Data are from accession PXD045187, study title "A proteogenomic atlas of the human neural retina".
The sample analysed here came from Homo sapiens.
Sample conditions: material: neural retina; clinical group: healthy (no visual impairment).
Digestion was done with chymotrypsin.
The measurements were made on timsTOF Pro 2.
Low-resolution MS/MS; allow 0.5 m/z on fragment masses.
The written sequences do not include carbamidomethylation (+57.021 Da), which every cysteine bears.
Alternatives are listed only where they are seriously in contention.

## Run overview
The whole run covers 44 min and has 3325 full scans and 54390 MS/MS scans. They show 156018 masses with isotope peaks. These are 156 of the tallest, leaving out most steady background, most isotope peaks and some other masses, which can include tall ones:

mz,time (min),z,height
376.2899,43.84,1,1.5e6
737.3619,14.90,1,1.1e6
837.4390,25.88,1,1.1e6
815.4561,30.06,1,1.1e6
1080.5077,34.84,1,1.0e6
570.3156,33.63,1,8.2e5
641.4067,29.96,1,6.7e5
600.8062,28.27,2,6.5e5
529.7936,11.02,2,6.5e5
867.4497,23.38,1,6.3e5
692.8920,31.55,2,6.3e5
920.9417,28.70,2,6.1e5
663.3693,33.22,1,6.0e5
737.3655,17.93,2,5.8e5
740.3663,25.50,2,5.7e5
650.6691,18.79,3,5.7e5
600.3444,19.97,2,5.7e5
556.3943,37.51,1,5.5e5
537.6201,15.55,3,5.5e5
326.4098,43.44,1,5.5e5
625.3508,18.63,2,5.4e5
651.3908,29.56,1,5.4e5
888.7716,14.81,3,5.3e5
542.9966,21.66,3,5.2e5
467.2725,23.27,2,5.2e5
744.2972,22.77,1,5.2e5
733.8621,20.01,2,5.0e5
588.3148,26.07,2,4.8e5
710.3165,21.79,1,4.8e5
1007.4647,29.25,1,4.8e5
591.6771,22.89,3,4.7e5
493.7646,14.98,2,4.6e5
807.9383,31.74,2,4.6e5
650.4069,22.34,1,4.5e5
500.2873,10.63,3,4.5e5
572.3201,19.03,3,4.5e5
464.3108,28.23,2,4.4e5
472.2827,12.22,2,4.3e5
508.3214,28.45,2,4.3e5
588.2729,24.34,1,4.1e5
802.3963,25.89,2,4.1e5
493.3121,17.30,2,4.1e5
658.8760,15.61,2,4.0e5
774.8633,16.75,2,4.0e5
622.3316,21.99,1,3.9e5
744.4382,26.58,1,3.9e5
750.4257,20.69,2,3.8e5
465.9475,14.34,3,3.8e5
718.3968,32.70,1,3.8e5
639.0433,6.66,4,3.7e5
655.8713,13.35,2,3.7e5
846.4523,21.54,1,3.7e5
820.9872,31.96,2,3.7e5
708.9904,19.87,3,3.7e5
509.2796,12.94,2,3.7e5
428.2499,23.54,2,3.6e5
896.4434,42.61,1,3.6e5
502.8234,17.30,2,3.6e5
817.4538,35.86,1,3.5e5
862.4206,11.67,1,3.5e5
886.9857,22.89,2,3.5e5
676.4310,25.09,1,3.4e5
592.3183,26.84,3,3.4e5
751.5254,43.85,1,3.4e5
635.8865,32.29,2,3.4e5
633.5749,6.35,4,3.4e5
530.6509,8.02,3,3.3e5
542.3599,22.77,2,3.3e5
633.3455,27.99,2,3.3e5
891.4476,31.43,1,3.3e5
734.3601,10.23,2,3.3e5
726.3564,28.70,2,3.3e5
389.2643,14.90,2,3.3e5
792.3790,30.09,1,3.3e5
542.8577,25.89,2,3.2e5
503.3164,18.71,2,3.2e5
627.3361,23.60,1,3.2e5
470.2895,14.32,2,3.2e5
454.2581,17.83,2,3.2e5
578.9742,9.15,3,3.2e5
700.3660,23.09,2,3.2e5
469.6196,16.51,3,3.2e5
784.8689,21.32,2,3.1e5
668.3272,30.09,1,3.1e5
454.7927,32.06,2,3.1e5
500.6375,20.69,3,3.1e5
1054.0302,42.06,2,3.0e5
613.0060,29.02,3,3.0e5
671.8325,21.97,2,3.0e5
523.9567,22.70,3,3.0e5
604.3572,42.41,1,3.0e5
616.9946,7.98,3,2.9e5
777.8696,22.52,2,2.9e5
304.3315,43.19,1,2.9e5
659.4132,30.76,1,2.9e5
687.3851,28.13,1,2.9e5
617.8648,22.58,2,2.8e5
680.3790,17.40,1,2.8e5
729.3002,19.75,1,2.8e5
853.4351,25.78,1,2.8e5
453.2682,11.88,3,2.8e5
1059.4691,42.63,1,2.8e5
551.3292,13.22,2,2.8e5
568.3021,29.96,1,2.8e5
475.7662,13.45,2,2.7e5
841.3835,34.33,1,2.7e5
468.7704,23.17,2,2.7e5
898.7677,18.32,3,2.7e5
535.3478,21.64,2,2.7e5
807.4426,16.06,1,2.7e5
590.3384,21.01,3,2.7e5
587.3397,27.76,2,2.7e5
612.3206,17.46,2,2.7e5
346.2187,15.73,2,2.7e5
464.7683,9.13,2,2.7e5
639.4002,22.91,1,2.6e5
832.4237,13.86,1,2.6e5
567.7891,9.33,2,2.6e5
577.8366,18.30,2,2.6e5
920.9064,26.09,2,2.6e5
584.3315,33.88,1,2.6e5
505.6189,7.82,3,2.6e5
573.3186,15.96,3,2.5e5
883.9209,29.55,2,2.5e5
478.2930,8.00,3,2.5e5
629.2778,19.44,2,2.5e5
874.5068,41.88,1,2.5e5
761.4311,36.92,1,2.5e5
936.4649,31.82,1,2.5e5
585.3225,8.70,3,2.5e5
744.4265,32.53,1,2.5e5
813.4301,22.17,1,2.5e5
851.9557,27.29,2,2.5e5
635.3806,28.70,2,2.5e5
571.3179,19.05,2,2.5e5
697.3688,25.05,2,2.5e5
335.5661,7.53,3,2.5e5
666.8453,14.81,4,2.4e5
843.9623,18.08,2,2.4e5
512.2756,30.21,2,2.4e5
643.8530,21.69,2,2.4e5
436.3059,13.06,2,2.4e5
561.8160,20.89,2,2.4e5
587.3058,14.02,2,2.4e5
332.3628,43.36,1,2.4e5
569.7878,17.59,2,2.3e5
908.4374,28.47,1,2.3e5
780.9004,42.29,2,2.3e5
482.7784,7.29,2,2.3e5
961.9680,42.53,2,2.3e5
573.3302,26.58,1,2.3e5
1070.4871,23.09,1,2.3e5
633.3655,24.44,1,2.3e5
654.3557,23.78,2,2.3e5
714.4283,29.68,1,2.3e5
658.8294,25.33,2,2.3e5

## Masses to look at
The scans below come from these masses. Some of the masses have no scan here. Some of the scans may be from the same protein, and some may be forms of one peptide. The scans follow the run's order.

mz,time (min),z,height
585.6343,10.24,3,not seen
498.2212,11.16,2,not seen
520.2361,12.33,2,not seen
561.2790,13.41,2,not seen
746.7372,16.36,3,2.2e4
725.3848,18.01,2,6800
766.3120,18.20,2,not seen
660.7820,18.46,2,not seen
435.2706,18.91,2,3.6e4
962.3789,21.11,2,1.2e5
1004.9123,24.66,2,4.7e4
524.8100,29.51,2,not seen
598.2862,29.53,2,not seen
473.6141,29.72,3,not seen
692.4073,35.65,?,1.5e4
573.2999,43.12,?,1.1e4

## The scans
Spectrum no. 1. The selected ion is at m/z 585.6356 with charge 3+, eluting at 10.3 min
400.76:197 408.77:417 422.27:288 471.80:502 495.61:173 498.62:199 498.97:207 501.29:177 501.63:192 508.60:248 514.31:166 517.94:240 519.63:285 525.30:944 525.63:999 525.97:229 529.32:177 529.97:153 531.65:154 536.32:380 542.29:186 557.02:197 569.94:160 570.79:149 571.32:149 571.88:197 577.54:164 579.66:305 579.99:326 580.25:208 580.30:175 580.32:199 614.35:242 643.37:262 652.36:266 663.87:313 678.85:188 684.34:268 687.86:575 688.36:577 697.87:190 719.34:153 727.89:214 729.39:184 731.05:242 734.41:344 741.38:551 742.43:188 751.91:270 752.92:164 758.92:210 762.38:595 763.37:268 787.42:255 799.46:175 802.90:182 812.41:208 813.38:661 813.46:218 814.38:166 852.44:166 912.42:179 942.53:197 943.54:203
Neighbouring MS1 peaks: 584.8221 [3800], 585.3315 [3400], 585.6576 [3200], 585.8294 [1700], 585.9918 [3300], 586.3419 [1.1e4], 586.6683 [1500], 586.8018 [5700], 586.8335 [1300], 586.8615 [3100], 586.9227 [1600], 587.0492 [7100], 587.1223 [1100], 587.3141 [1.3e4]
Matched peaks:
y6	684.34
y7 +E	813.38
y8 +V	912.42
y10 2+ +TV	557.02
y13 2+ +KRA	734.41
b6	643.37
b8 2+ +TV	422.27
b9 +V	942.53
b9 2+	471.80
b10 2+ +E	536.32
b13 2+ +SSE	687.86
b14 2+ +K	751.91
b15 2+ +A	787.42
b15 3+	525.63
Interpretation: TGEKRATVVESSEKAY (prob. 99%)
From: 14-3-3 protein gamma (YWHAG, P61981)

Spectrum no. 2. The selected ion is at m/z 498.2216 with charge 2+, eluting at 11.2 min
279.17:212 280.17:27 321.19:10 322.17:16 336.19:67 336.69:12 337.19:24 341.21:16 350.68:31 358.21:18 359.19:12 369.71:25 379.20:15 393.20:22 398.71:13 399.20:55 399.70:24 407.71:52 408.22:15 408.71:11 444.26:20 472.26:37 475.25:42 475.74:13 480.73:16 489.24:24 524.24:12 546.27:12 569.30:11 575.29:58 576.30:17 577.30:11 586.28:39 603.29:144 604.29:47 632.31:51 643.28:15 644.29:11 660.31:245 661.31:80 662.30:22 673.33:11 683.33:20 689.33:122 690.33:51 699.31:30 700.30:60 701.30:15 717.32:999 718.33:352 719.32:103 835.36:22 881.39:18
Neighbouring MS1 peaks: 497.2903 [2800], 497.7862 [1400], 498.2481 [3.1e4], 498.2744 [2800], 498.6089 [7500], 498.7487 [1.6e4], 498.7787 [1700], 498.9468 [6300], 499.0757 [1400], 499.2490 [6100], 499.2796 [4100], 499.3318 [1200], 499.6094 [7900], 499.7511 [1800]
Matched peaks:
y2 +PY	279.17
y3 +G	336.19
y4 +G	393.20
b5	472.26
b6 +M	603.29
b7 +G	660.31
b8 +G	717.32
b6-NH3	586.28
b8-H2O	699.31
b8-NH3	700.30
a6	575.29
a7	632.31
a8	689.33
precursor-H2O 2+	489.24
b6 isotope	604.29
b7 isotope	661.31
b8-NH3 isotope	701.30
b8 isotope	718.33
Interpretation: GGSRNMGGPY (prob. 99%)
From: Heterogeneous nuclear ribonucleoproteins A2/B1 (HNRNPA2B1, P22626)

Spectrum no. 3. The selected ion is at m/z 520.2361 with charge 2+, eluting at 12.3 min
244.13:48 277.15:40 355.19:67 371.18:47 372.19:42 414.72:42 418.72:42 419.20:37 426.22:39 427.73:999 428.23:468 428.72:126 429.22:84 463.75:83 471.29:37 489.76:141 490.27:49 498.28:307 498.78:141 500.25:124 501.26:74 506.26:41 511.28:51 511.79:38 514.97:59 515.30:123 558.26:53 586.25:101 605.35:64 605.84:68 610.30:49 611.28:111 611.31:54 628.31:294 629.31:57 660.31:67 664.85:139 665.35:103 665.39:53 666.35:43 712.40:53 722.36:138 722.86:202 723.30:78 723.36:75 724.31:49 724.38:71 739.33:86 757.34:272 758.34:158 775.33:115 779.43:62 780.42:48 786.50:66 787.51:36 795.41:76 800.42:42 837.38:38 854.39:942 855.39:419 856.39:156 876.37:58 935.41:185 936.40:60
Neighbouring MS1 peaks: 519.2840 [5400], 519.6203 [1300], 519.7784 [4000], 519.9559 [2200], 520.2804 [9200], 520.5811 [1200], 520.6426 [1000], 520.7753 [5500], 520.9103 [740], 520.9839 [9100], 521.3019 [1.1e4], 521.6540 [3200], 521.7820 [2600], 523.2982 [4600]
Matched peaks:
y3 +CHL	429.22
y4 +A	500.25
y5 +Q	628.31
y6 +E	757.34
y7 +P	854.39
y7 2+	427.73
b6	611.28
y5-H2O	610.30
y6-H2O	739.33
y7-NH3	837.38
precursor-H2O 2+	511.28
y5 isotope	629.31
y6 isotope	758.34
y7 isotope	855.39
Interpretation: NAPEQACHL (prob. 99%)
From: 14-3-3 protein gamma (YWHAG, P61981)

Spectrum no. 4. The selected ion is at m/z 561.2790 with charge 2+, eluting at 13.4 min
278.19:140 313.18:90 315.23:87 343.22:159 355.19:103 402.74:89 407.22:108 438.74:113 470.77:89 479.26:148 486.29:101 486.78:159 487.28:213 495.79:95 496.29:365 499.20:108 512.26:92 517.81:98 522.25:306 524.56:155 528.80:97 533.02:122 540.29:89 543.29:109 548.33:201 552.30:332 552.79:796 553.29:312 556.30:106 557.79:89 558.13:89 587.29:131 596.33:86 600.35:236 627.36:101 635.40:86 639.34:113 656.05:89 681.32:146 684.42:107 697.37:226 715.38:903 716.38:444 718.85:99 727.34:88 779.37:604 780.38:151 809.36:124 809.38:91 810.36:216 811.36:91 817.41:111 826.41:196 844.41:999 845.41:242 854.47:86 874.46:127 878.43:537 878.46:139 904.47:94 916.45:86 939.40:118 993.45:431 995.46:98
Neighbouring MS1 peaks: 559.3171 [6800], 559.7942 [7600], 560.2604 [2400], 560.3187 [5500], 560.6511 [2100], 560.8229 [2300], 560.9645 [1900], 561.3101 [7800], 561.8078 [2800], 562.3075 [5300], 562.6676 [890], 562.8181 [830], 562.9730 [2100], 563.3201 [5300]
Matched peaks:
y2 +KM	278.19
y3 +E	407.22
y4 +D	522.25
y5 +L	635.40
y7 +GS	779.37
y8 +V	878.43
y9 +D	993.45
b3 +KDV	343.22
b5 +GS	487.28
b6 +L	600.35
b7 +D	715.38
b8 +E	844.41
b7-H2O	697.37
b8-H2O	826.41
a3	315.23
precursor-H2O 2+	552.30
b7 isotope	716.38
y7 isotope	780.38
b8 isotope	845.41
Interpretation: KDVGSLDEKM (prob. 99%)
From: Protein S100-A13 (S100A13, Q99584)

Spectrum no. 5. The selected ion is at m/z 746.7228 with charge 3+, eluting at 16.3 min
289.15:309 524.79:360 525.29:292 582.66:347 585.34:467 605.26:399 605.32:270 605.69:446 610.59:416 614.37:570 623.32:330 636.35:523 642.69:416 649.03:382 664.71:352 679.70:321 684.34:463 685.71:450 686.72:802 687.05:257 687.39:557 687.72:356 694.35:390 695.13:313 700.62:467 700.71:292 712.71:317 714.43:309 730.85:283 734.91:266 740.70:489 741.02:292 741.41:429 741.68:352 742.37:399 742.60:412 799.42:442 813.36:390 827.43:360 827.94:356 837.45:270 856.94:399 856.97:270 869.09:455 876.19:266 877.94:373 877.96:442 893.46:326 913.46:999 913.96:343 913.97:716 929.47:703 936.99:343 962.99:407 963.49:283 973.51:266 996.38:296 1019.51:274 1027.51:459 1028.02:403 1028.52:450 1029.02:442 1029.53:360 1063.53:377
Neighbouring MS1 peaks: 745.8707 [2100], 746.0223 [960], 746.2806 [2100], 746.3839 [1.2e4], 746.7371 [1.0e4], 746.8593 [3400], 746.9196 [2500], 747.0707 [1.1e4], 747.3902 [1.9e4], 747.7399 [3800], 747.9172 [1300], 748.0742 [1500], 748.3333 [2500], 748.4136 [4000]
Against scan 1, the neutral mass is about 483.26 Da heavier. The peaks in common include scan 1's y6 and y7. Shifted by that mass, divided by the ion's charge: scan 1's b13 2+ to 929.47 (b18 2+ here), b15 2+ to 1029.02 (b20 2+ here).
Matched peaks:
y6	684.34
y7 +E	813.36
y15 2+	827.43
y16 2+ +T	877.96
y17 2+ +A	913.46
y18 2+ +V	962.99
y19 2+ +E	1027.51
y20 2+ +A	1063.53
b6	585.34
b12 2+	614.37
b18 2+	929.47
b20 2+ +KA	1029.02
b12-H2O 2+	605.32
precursor-H2O 3+	741.02
Interpretation: LAEVATGEKRATVVESSEKAY (prob. 99%)
From: 14-3-3 protein gamma (YWHAG, P61981)

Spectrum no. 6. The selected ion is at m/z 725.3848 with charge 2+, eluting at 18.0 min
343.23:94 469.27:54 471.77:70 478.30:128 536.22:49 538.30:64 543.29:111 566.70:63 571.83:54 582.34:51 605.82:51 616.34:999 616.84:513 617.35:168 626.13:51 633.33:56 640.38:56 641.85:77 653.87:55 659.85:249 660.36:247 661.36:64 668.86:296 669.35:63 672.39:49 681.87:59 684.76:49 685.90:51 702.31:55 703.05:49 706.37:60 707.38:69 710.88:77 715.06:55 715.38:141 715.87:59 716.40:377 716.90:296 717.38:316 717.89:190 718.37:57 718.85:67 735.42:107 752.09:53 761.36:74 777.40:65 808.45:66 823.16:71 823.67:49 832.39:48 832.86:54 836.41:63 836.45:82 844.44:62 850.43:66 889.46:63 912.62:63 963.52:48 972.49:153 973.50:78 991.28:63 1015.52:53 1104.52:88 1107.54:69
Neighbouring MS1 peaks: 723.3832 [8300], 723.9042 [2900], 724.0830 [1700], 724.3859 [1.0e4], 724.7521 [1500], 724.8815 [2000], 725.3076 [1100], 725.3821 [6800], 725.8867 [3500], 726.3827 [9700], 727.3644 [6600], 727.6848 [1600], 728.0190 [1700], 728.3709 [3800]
Relative to scan 4, the neutral mass is about 328.21 Da heavier. Recurring here: that scan's b3, b7 and b8. Shifted by that mass: scan 4's y3 to 735.42 (y6 here), y4 to 850.43 (y7 here), y5 to 963.52 (y8 here), y7 to 1107.54 (y10 here).
Matched peaks:
y4	478.30
y6 +EK	735.42
y7 +D	850.43
y8 +L	963.52
y10 +GS	1107.54
b3 +KDV	343.23
b7	715.38
b8 +E	844.44
b9 +K	972.49
b11 2+ +MK	616.34
b12 2+ +S	659.85
y7-H2O	832.39
b5-H2O	469.27
b6-H2O	582.34
precursor-H2O 2+	716.40
b9 isotope	973.50
Interpretation: KDVGSLDEKMKSL (prob. 99%)
From: Protein S100-A13 (S100A13, Q99584)

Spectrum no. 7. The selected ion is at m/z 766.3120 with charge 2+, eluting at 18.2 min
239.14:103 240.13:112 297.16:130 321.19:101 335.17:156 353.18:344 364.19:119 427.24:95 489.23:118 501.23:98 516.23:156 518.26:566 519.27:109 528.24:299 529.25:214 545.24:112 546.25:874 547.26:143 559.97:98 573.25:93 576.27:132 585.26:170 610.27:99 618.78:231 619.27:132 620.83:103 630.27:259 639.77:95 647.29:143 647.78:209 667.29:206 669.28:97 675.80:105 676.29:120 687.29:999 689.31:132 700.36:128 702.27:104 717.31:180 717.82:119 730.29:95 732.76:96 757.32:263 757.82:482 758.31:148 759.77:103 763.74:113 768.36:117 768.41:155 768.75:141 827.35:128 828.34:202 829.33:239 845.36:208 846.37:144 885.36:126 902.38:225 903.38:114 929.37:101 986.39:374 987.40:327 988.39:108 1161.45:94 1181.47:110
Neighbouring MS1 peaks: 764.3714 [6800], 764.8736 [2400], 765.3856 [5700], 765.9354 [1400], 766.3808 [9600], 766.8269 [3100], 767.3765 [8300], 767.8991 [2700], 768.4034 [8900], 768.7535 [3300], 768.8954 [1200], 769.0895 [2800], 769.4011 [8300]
Matched peaks:
y2 +GY	239.14
y4 +GG	353.18
y5 +Y	516.23
y6 +G	573.25
y7 +G	630.27
y8 +G	687.29
y10 +NQ	929.37
y11 +G	986.39
b7	546.25
b9 +GN	717.31
b10 +Q	845.36
b11 +G	902.38
y4-H2O	335.17
y8-H2O	669.28
b7-H2O	528.24
b8-H2O	585.26
b10-H2O	827.35
b10-NH3	828.34
b11-NH3	885.36
b14-H2O	1161.45
a7	518.26
precursor-H2O 2+	757.32
b7 isotope	547.26
b10 isotope	846.37
b11 isotope	903.38
Interpretation: GGGGPGYGNQGGGYGGGY (prob. 99%)
From: Heterogeneous nuclear ribonucleoproteins A2/B1 (HNRNPA2B1, P22626)

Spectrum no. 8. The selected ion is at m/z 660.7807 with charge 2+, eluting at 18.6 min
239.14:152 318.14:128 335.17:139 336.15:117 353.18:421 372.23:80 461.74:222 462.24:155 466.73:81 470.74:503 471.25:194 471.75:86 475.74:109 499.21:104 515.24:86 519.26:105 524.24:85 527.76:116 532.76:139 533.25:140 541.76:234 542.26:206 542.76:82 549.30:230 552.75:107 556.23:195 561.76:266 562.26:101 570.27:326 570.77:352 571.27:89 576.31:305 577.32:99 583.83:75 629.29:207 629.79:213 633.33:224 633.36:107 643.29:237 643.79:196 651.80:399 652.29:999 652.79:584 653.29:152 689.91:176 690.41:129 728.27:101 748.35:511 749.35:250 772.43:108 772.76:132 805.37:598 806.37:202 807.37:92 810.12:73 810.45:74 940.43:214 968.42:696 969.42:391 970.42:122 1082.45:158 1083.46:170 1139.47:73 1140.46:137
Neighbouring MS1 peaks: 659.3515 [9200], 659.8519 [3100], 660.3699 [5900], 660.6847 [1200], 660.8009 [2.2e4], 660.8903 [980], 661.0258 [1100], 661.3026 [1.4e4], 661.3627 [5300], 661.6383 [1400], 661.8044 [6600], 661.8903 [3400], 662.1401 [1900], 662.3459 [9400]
Matched peaks:
y2 +GY	239.14
y3 +N	353.18
b4	372.23
b6 +GF	576.31
b7 +G	633.33
b8 +D	748.35
b9 +G	805.37
b10 +Y	968.42
b11 +N	1082.45
b12 +G	1139.47
b12 2+	570.27
y3-H2O	335.17
y4-NH3	499.21
y5-NH3	556.23
y7-NH3	728.27
a10	940.43
precursor-H2O 2+	651.80
b6 isotope	577.32
b8 isotope	749.35
b9 isotope	806.37
b10 isotope	969.42
Interpretation: GSGR(me)GFGDGYNGY (prob. 80%) or something else (prob. 20%)
From: Heterogeneous nuclear ribonucleoproteins A2/B1 (HNRNPA2B1, P22626), if the peptide is right

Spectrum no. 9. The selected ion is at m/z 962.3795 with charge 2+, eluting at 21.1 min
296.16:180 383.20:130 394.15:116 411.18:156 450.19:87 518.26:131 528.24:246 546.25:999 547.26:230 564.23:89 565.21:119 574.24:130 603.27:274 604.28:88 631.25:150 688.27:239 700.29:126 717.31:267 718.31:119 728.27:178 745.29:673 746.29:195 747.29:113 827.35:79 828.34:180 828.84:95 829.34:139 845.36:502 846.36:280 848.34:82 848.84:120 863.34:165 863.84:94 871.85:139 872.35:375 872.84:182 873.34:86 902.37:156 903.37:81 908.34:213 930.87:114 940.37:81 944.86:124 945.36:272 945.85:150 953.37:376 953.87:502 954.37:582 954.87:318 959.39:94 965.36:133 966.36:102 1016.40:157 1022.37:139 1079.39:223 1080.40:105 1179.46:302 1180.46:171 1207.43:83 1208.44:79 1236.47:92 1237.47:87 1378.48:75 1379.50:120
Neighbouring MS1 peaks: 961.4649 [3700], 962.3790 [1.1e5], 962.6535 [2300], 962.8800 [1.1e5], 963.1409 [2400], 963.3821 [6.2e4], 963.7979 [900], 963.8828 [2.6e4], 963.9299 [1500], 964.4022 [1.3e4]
Compared with scan 7, the neutral mass is about 392.13 Da heavier. Recurring here: that scan's b7, b9, b10 and b11. Moved by the same mass: scan 7's y2 to 631.25 (y5 here), y4 to 745.29 (y7 here), y5 to 908.34 (y8 here), y6 to 965.36 (y9 here), y7 to 1022.37 (y10 here).
Matched peaks:
y2 +NY	296.16
y3 +D	411.18
y4 +Y	574.24
y5 +G	631.25
y6 +G	688.27
y7 +G	745.29
y8 +Y	908.34
y9 +G	965.36
y10 +G	1022.37
y11 +G	1079.39
y12 +Q	1207.43
y14 +GN	1378.48
b6	383.20
b7 +Y	546.25
b8 +G	603.27
b9 +N	717.31
b10 +Q	845.36
b11 +G	902.37
b12 +G	959.39
b13 +G	1016.40
b14 +Y	1179.46
b15 +G	1236.47
y3-NH3	394.15
y7-NH3	728.27
b7-H2O	528.24
b9-NH3	700.29
b10-H2O	827.35
b10-NH3	828.34
a7	518.26
precursor-H2O 2+	953.87
b7 isotope	547.26
b8 isotope	604.28
b9 isotope	718.31
y7 isotope	746.29
b10 isotope	846.36
b11 isotope	903.37
y9 isotope	966.36
y11 isotope	1080.40
b14 isotope	1180.46
y12 isotope	1208.44
b15 isotope	1237.47
Interpretation: GGGGPGYGNQGGGYGGGYDNY (prob. 99%)
From: Heterogeneous nuclear ribonucleoproteins A2/B1 (HNRNPA2B1, P22626)

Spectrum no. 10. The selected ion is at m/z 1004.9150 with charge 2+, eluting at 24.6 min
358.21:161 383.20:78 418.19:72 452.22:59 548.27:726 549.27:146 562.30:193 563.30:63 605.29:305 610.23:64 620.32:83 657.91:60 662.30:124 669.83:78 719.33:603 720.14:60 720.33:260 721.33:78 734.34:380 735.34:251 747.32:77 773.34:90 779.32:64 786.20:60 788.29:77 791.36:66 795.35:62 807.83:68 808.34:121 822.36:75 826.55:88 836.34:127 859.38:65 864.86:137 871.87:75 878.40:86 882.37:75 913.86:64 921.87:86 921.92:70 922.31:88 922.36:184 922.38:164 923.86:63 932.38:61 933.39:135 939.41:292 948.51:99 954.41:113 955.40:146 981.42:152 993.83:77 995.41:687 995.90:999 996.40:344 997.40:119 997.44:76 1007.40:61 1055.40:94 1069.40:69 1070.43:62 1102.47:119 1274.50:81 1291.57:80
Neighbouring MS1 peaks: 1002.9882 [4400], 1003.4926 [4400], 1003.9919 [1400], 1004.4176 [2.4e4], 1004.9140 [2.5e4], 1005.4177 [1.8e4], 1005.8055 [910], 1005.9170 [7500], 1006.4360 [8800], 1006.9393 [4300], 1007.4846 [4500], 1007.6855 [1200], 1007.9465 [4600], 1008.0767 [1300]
Matched peaks:
y6	548.27
y7 +G	605.29
y8 +G	662.30
y9 +G	719.33
y10 +Y	882.37
y11 +G	939.41
y14 +GYN(deam)	1274.50
y20 2+	932.38
b4	358.21
b6 +GF	562.30
b8 +GD	734.34
b9 +G	791.36
b10 +Y	954.41
b11 +N(deam)	1069.40
b19 2+	836.34
b20 2+ +G	864.86
b21 2+ +N	921.87
y11-NH3	922.36
b9-H2O	773.34
precursor-H2O 2+	995.90
y6 isotope	549.27
b6 isotope	563.30
y9 isotope	720.14
Interpretation: GSGRGFGDGYN(deam)GYGGGPGGGNF isolated at M+1 (prob. 90%)
From: Heterogeneous nuclear ribonucleoproteins A2/B1 (HNRNPA2B1, P22626)

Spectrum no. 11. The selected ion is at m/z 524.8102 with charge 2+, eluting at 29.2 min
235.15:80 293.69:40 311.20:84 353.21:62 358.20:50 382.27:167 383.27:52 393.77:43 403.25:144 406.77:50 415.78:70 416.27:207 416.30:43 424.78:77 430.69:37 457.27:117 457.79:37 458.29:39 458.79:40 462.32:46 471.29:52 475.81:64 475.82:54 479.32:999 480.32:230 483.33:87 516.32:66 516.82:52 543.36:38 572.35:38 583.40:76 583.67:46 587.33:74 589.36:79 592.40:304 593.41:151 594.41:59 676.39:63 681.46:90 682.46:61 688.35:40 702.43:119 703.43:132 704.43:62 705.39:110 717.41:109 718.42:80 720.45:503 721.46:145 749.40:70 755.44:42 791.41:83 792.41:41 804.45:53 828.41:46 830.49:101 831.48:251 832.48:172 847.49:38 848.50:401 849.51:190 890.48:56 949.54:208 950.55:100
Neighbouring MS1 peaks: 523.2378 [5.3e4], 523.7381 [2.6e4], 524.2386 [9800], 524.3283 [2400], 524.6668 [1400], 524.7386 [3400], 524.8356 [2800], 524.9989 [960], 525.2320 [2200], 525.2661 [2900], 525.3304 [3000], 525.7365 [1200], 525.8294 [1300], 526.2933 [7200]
Matched peaks:
y3 +HLL	382.27
y4 +P	479.32
y5 +L	592.40
y6 +Q	720.45
y7 +Q	848.50
y7 2+	424.78
y8 +T	949.54
b4	457.27
b7 +LPH	804.45
y6-H2O	702.43
y6-NH3	703.43
y7-H2O	830.49
y7-NH3	831.48
b3-H2O	311.20
y3 isotope	383.27
y4 isotope	480.32
y5 isotope	593.41
y6-NH3 isotope	704.43
y6 isotope	721.46
y7-NH3 isotope	832.48
y7 isotope	849.51
y8 isotope	950.55
Interpretation: VTQQLPHLL (prob. 99%)
From: Protein S100-A13 (S100A13, Q99584)

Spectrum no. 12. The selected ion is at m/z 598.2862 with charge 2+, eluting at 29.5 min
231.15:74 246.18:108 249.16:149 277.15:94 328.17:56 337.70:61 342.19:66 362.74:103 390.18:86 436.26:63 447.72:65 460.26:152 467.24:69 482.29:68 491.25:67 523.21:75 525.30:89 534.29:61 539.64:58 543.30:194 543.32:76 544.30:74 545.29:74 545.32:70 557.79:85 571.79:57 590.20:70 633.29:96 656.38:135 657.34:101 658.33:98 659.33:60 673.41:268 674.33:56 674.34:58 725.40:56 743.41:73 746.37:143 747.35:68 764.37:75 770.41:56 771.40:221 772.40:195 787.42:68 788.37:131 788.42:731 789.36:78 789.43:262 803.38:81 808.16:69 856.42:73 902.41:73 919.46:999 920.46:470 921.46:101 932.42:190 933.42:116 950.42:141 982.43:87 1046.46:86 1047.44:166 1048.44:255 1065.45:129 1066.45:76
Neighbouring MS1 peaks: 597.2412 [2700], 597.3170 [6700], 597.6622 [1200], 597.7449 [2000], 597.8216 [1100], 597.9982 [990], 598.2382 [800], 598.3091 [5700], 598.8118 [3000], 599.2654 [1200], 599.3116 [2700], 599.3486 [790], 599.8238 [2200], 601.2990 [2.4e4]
Matched peaks:
y2 +NL	246.18
y5 +LGE	545.29
y6 +K	673.41
y7 +D	788.42
y8 +M	919.46
y8 2+	460.26
b2 +EF	277.15
b4 +MD	523.21
b6 +KL	764.37
b8 +GE	950.42
y6-NH3	656.38
y7-H2O	770.41
y7-NH3	771.40
y8-NH3	902.41
b3-H2O	390.18
b5-H2O	633.29
b6-H2O	746.37
b7-H2O	803.38
b8-H2O	932.42
b9-H2O	1046.46
b9-NH3	1047.44
a2	249.16
y6 isotope	674.33
y7 isotope	789.36
y8 isotope	920.46
Interpretation: EFMDKLGENL (prob. 99%)
From: Isocitrate dehydrogenase [NADP] cytoplasmic (IDH1, O75874)

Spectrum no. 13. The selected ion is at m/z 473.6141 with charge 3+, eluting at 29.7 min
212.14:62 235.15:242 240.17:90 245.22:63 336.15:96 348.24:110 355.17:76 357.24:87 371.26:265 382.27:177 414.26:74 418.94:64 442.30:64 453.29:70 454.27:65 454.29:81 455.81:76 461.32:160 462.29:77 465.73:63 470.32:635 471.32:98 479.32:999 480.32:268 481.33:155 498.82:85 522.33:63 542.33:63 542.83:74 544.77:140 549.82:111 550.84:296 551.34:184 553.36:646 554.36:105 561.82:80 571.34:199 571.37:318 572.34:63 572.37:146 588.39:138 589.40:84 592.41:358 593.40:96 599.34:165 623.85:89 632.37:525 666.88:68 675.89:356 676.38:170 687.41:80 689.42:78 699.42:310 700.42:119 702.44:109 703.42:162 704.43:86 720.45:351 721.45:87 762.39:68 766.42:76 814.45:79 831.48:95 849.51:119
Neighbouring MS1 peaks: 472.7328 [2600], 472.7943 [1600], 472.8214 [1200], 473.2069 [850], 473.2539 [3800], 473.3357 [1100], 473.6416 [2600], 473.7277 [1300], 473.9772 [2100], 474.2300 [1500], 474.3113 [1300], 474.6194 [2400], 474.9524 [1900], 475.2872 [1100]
Compared with scan 11, this peptide measures about 370.21 Da heavier. Recurring here: scan 11's y3, y4, y5 and y6.
Matched peaks:
y2 +LL	245.22
y3 +H	382.27
y4 +P	479.32
y5 +L	592.41
y6 +Q	720.45
b3 +KEL	371.26
b4 +V	470.32
b5 +T	571.37
b6 +Q	699.42
b7 2+ +Q	414.26
y4-H2O	461.32
y6-NH3	703.42
y7-NH3	831.48
b4-NH3	453.29
b5-H2O	553.36
a4	442.30
b2-H2O or y4 2+	240.17
b4 isotope	471.32
y4 isotope	480.32
y5 isotope	593.40
b6 isotope	700.42
y6-NH3 isotope	704.43
y6 isotope	721.45
Interpretation: KELVTQQLPHLL (prob. 99%)
From: Protein S100-A13 (S100A13, Q99584)

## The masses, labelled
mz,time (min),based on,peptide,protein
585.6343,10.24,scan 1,TGEKRATVVESSEKAY,YWHAG
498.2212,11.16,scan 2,GGSRNMGGPY,HNRNPA2B1
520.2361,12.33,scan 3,NAPEQACHL,YWHAG
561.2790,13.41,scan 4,KDVGSLDEKM,S100A13
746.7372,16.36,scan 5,LAEVATGEKRATVVESSEKAY,YWHAG
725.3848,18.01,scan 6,KDVGSLDEKMKSL,S100A13
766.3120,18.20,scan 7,GGGGPGYGNQGGGYGGGY,HNRNPA2B1
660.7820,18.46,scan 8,GSGR(me)GFGDGYNGY (uncertain),"HNRNPA2B1, if the peptide is right"
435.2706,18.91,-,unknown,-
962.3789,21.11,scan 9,GGGGPGYGNQGGGYGGGYDNY,HNRNPA2B1
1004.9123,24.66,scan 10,GSGRGFGDGYN(deam)GYGGGPGGGNF isolated at M+1,HNRNPA2B1
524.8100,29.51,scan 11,VTQQLPHLL,S100A13
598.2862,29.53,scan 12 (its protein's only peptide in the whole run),EFMDKLGENL,IDH1 (rests on one peptide)
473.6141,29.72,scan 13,KELVTQQLPHLL,S100A13
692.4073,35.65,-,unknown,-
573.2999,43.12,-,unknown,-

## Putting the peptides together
- Scans 1, 3 and 5: 3 peptides of 14-3-3 protein gamma (YWHAG, P61981). These scans cover residues 134-154 and 188-196 of its 247 residues.
- Scans 2, 7, 9 and 10: 4 peptides of Heterogeneous nuclear ribonucleoproteins A2/B1 (HNRNPA2B1, P22626). These scans cover residues 235-256, 270-290 and 322-331 of its 353 residues. Scan 8 may belong here too.
- Scans 4, 6, 11 and 13: 4 peptides of Protein S100-A13 (S100A13, Q99584). These scans cover residues 39-63 of its 98 residues.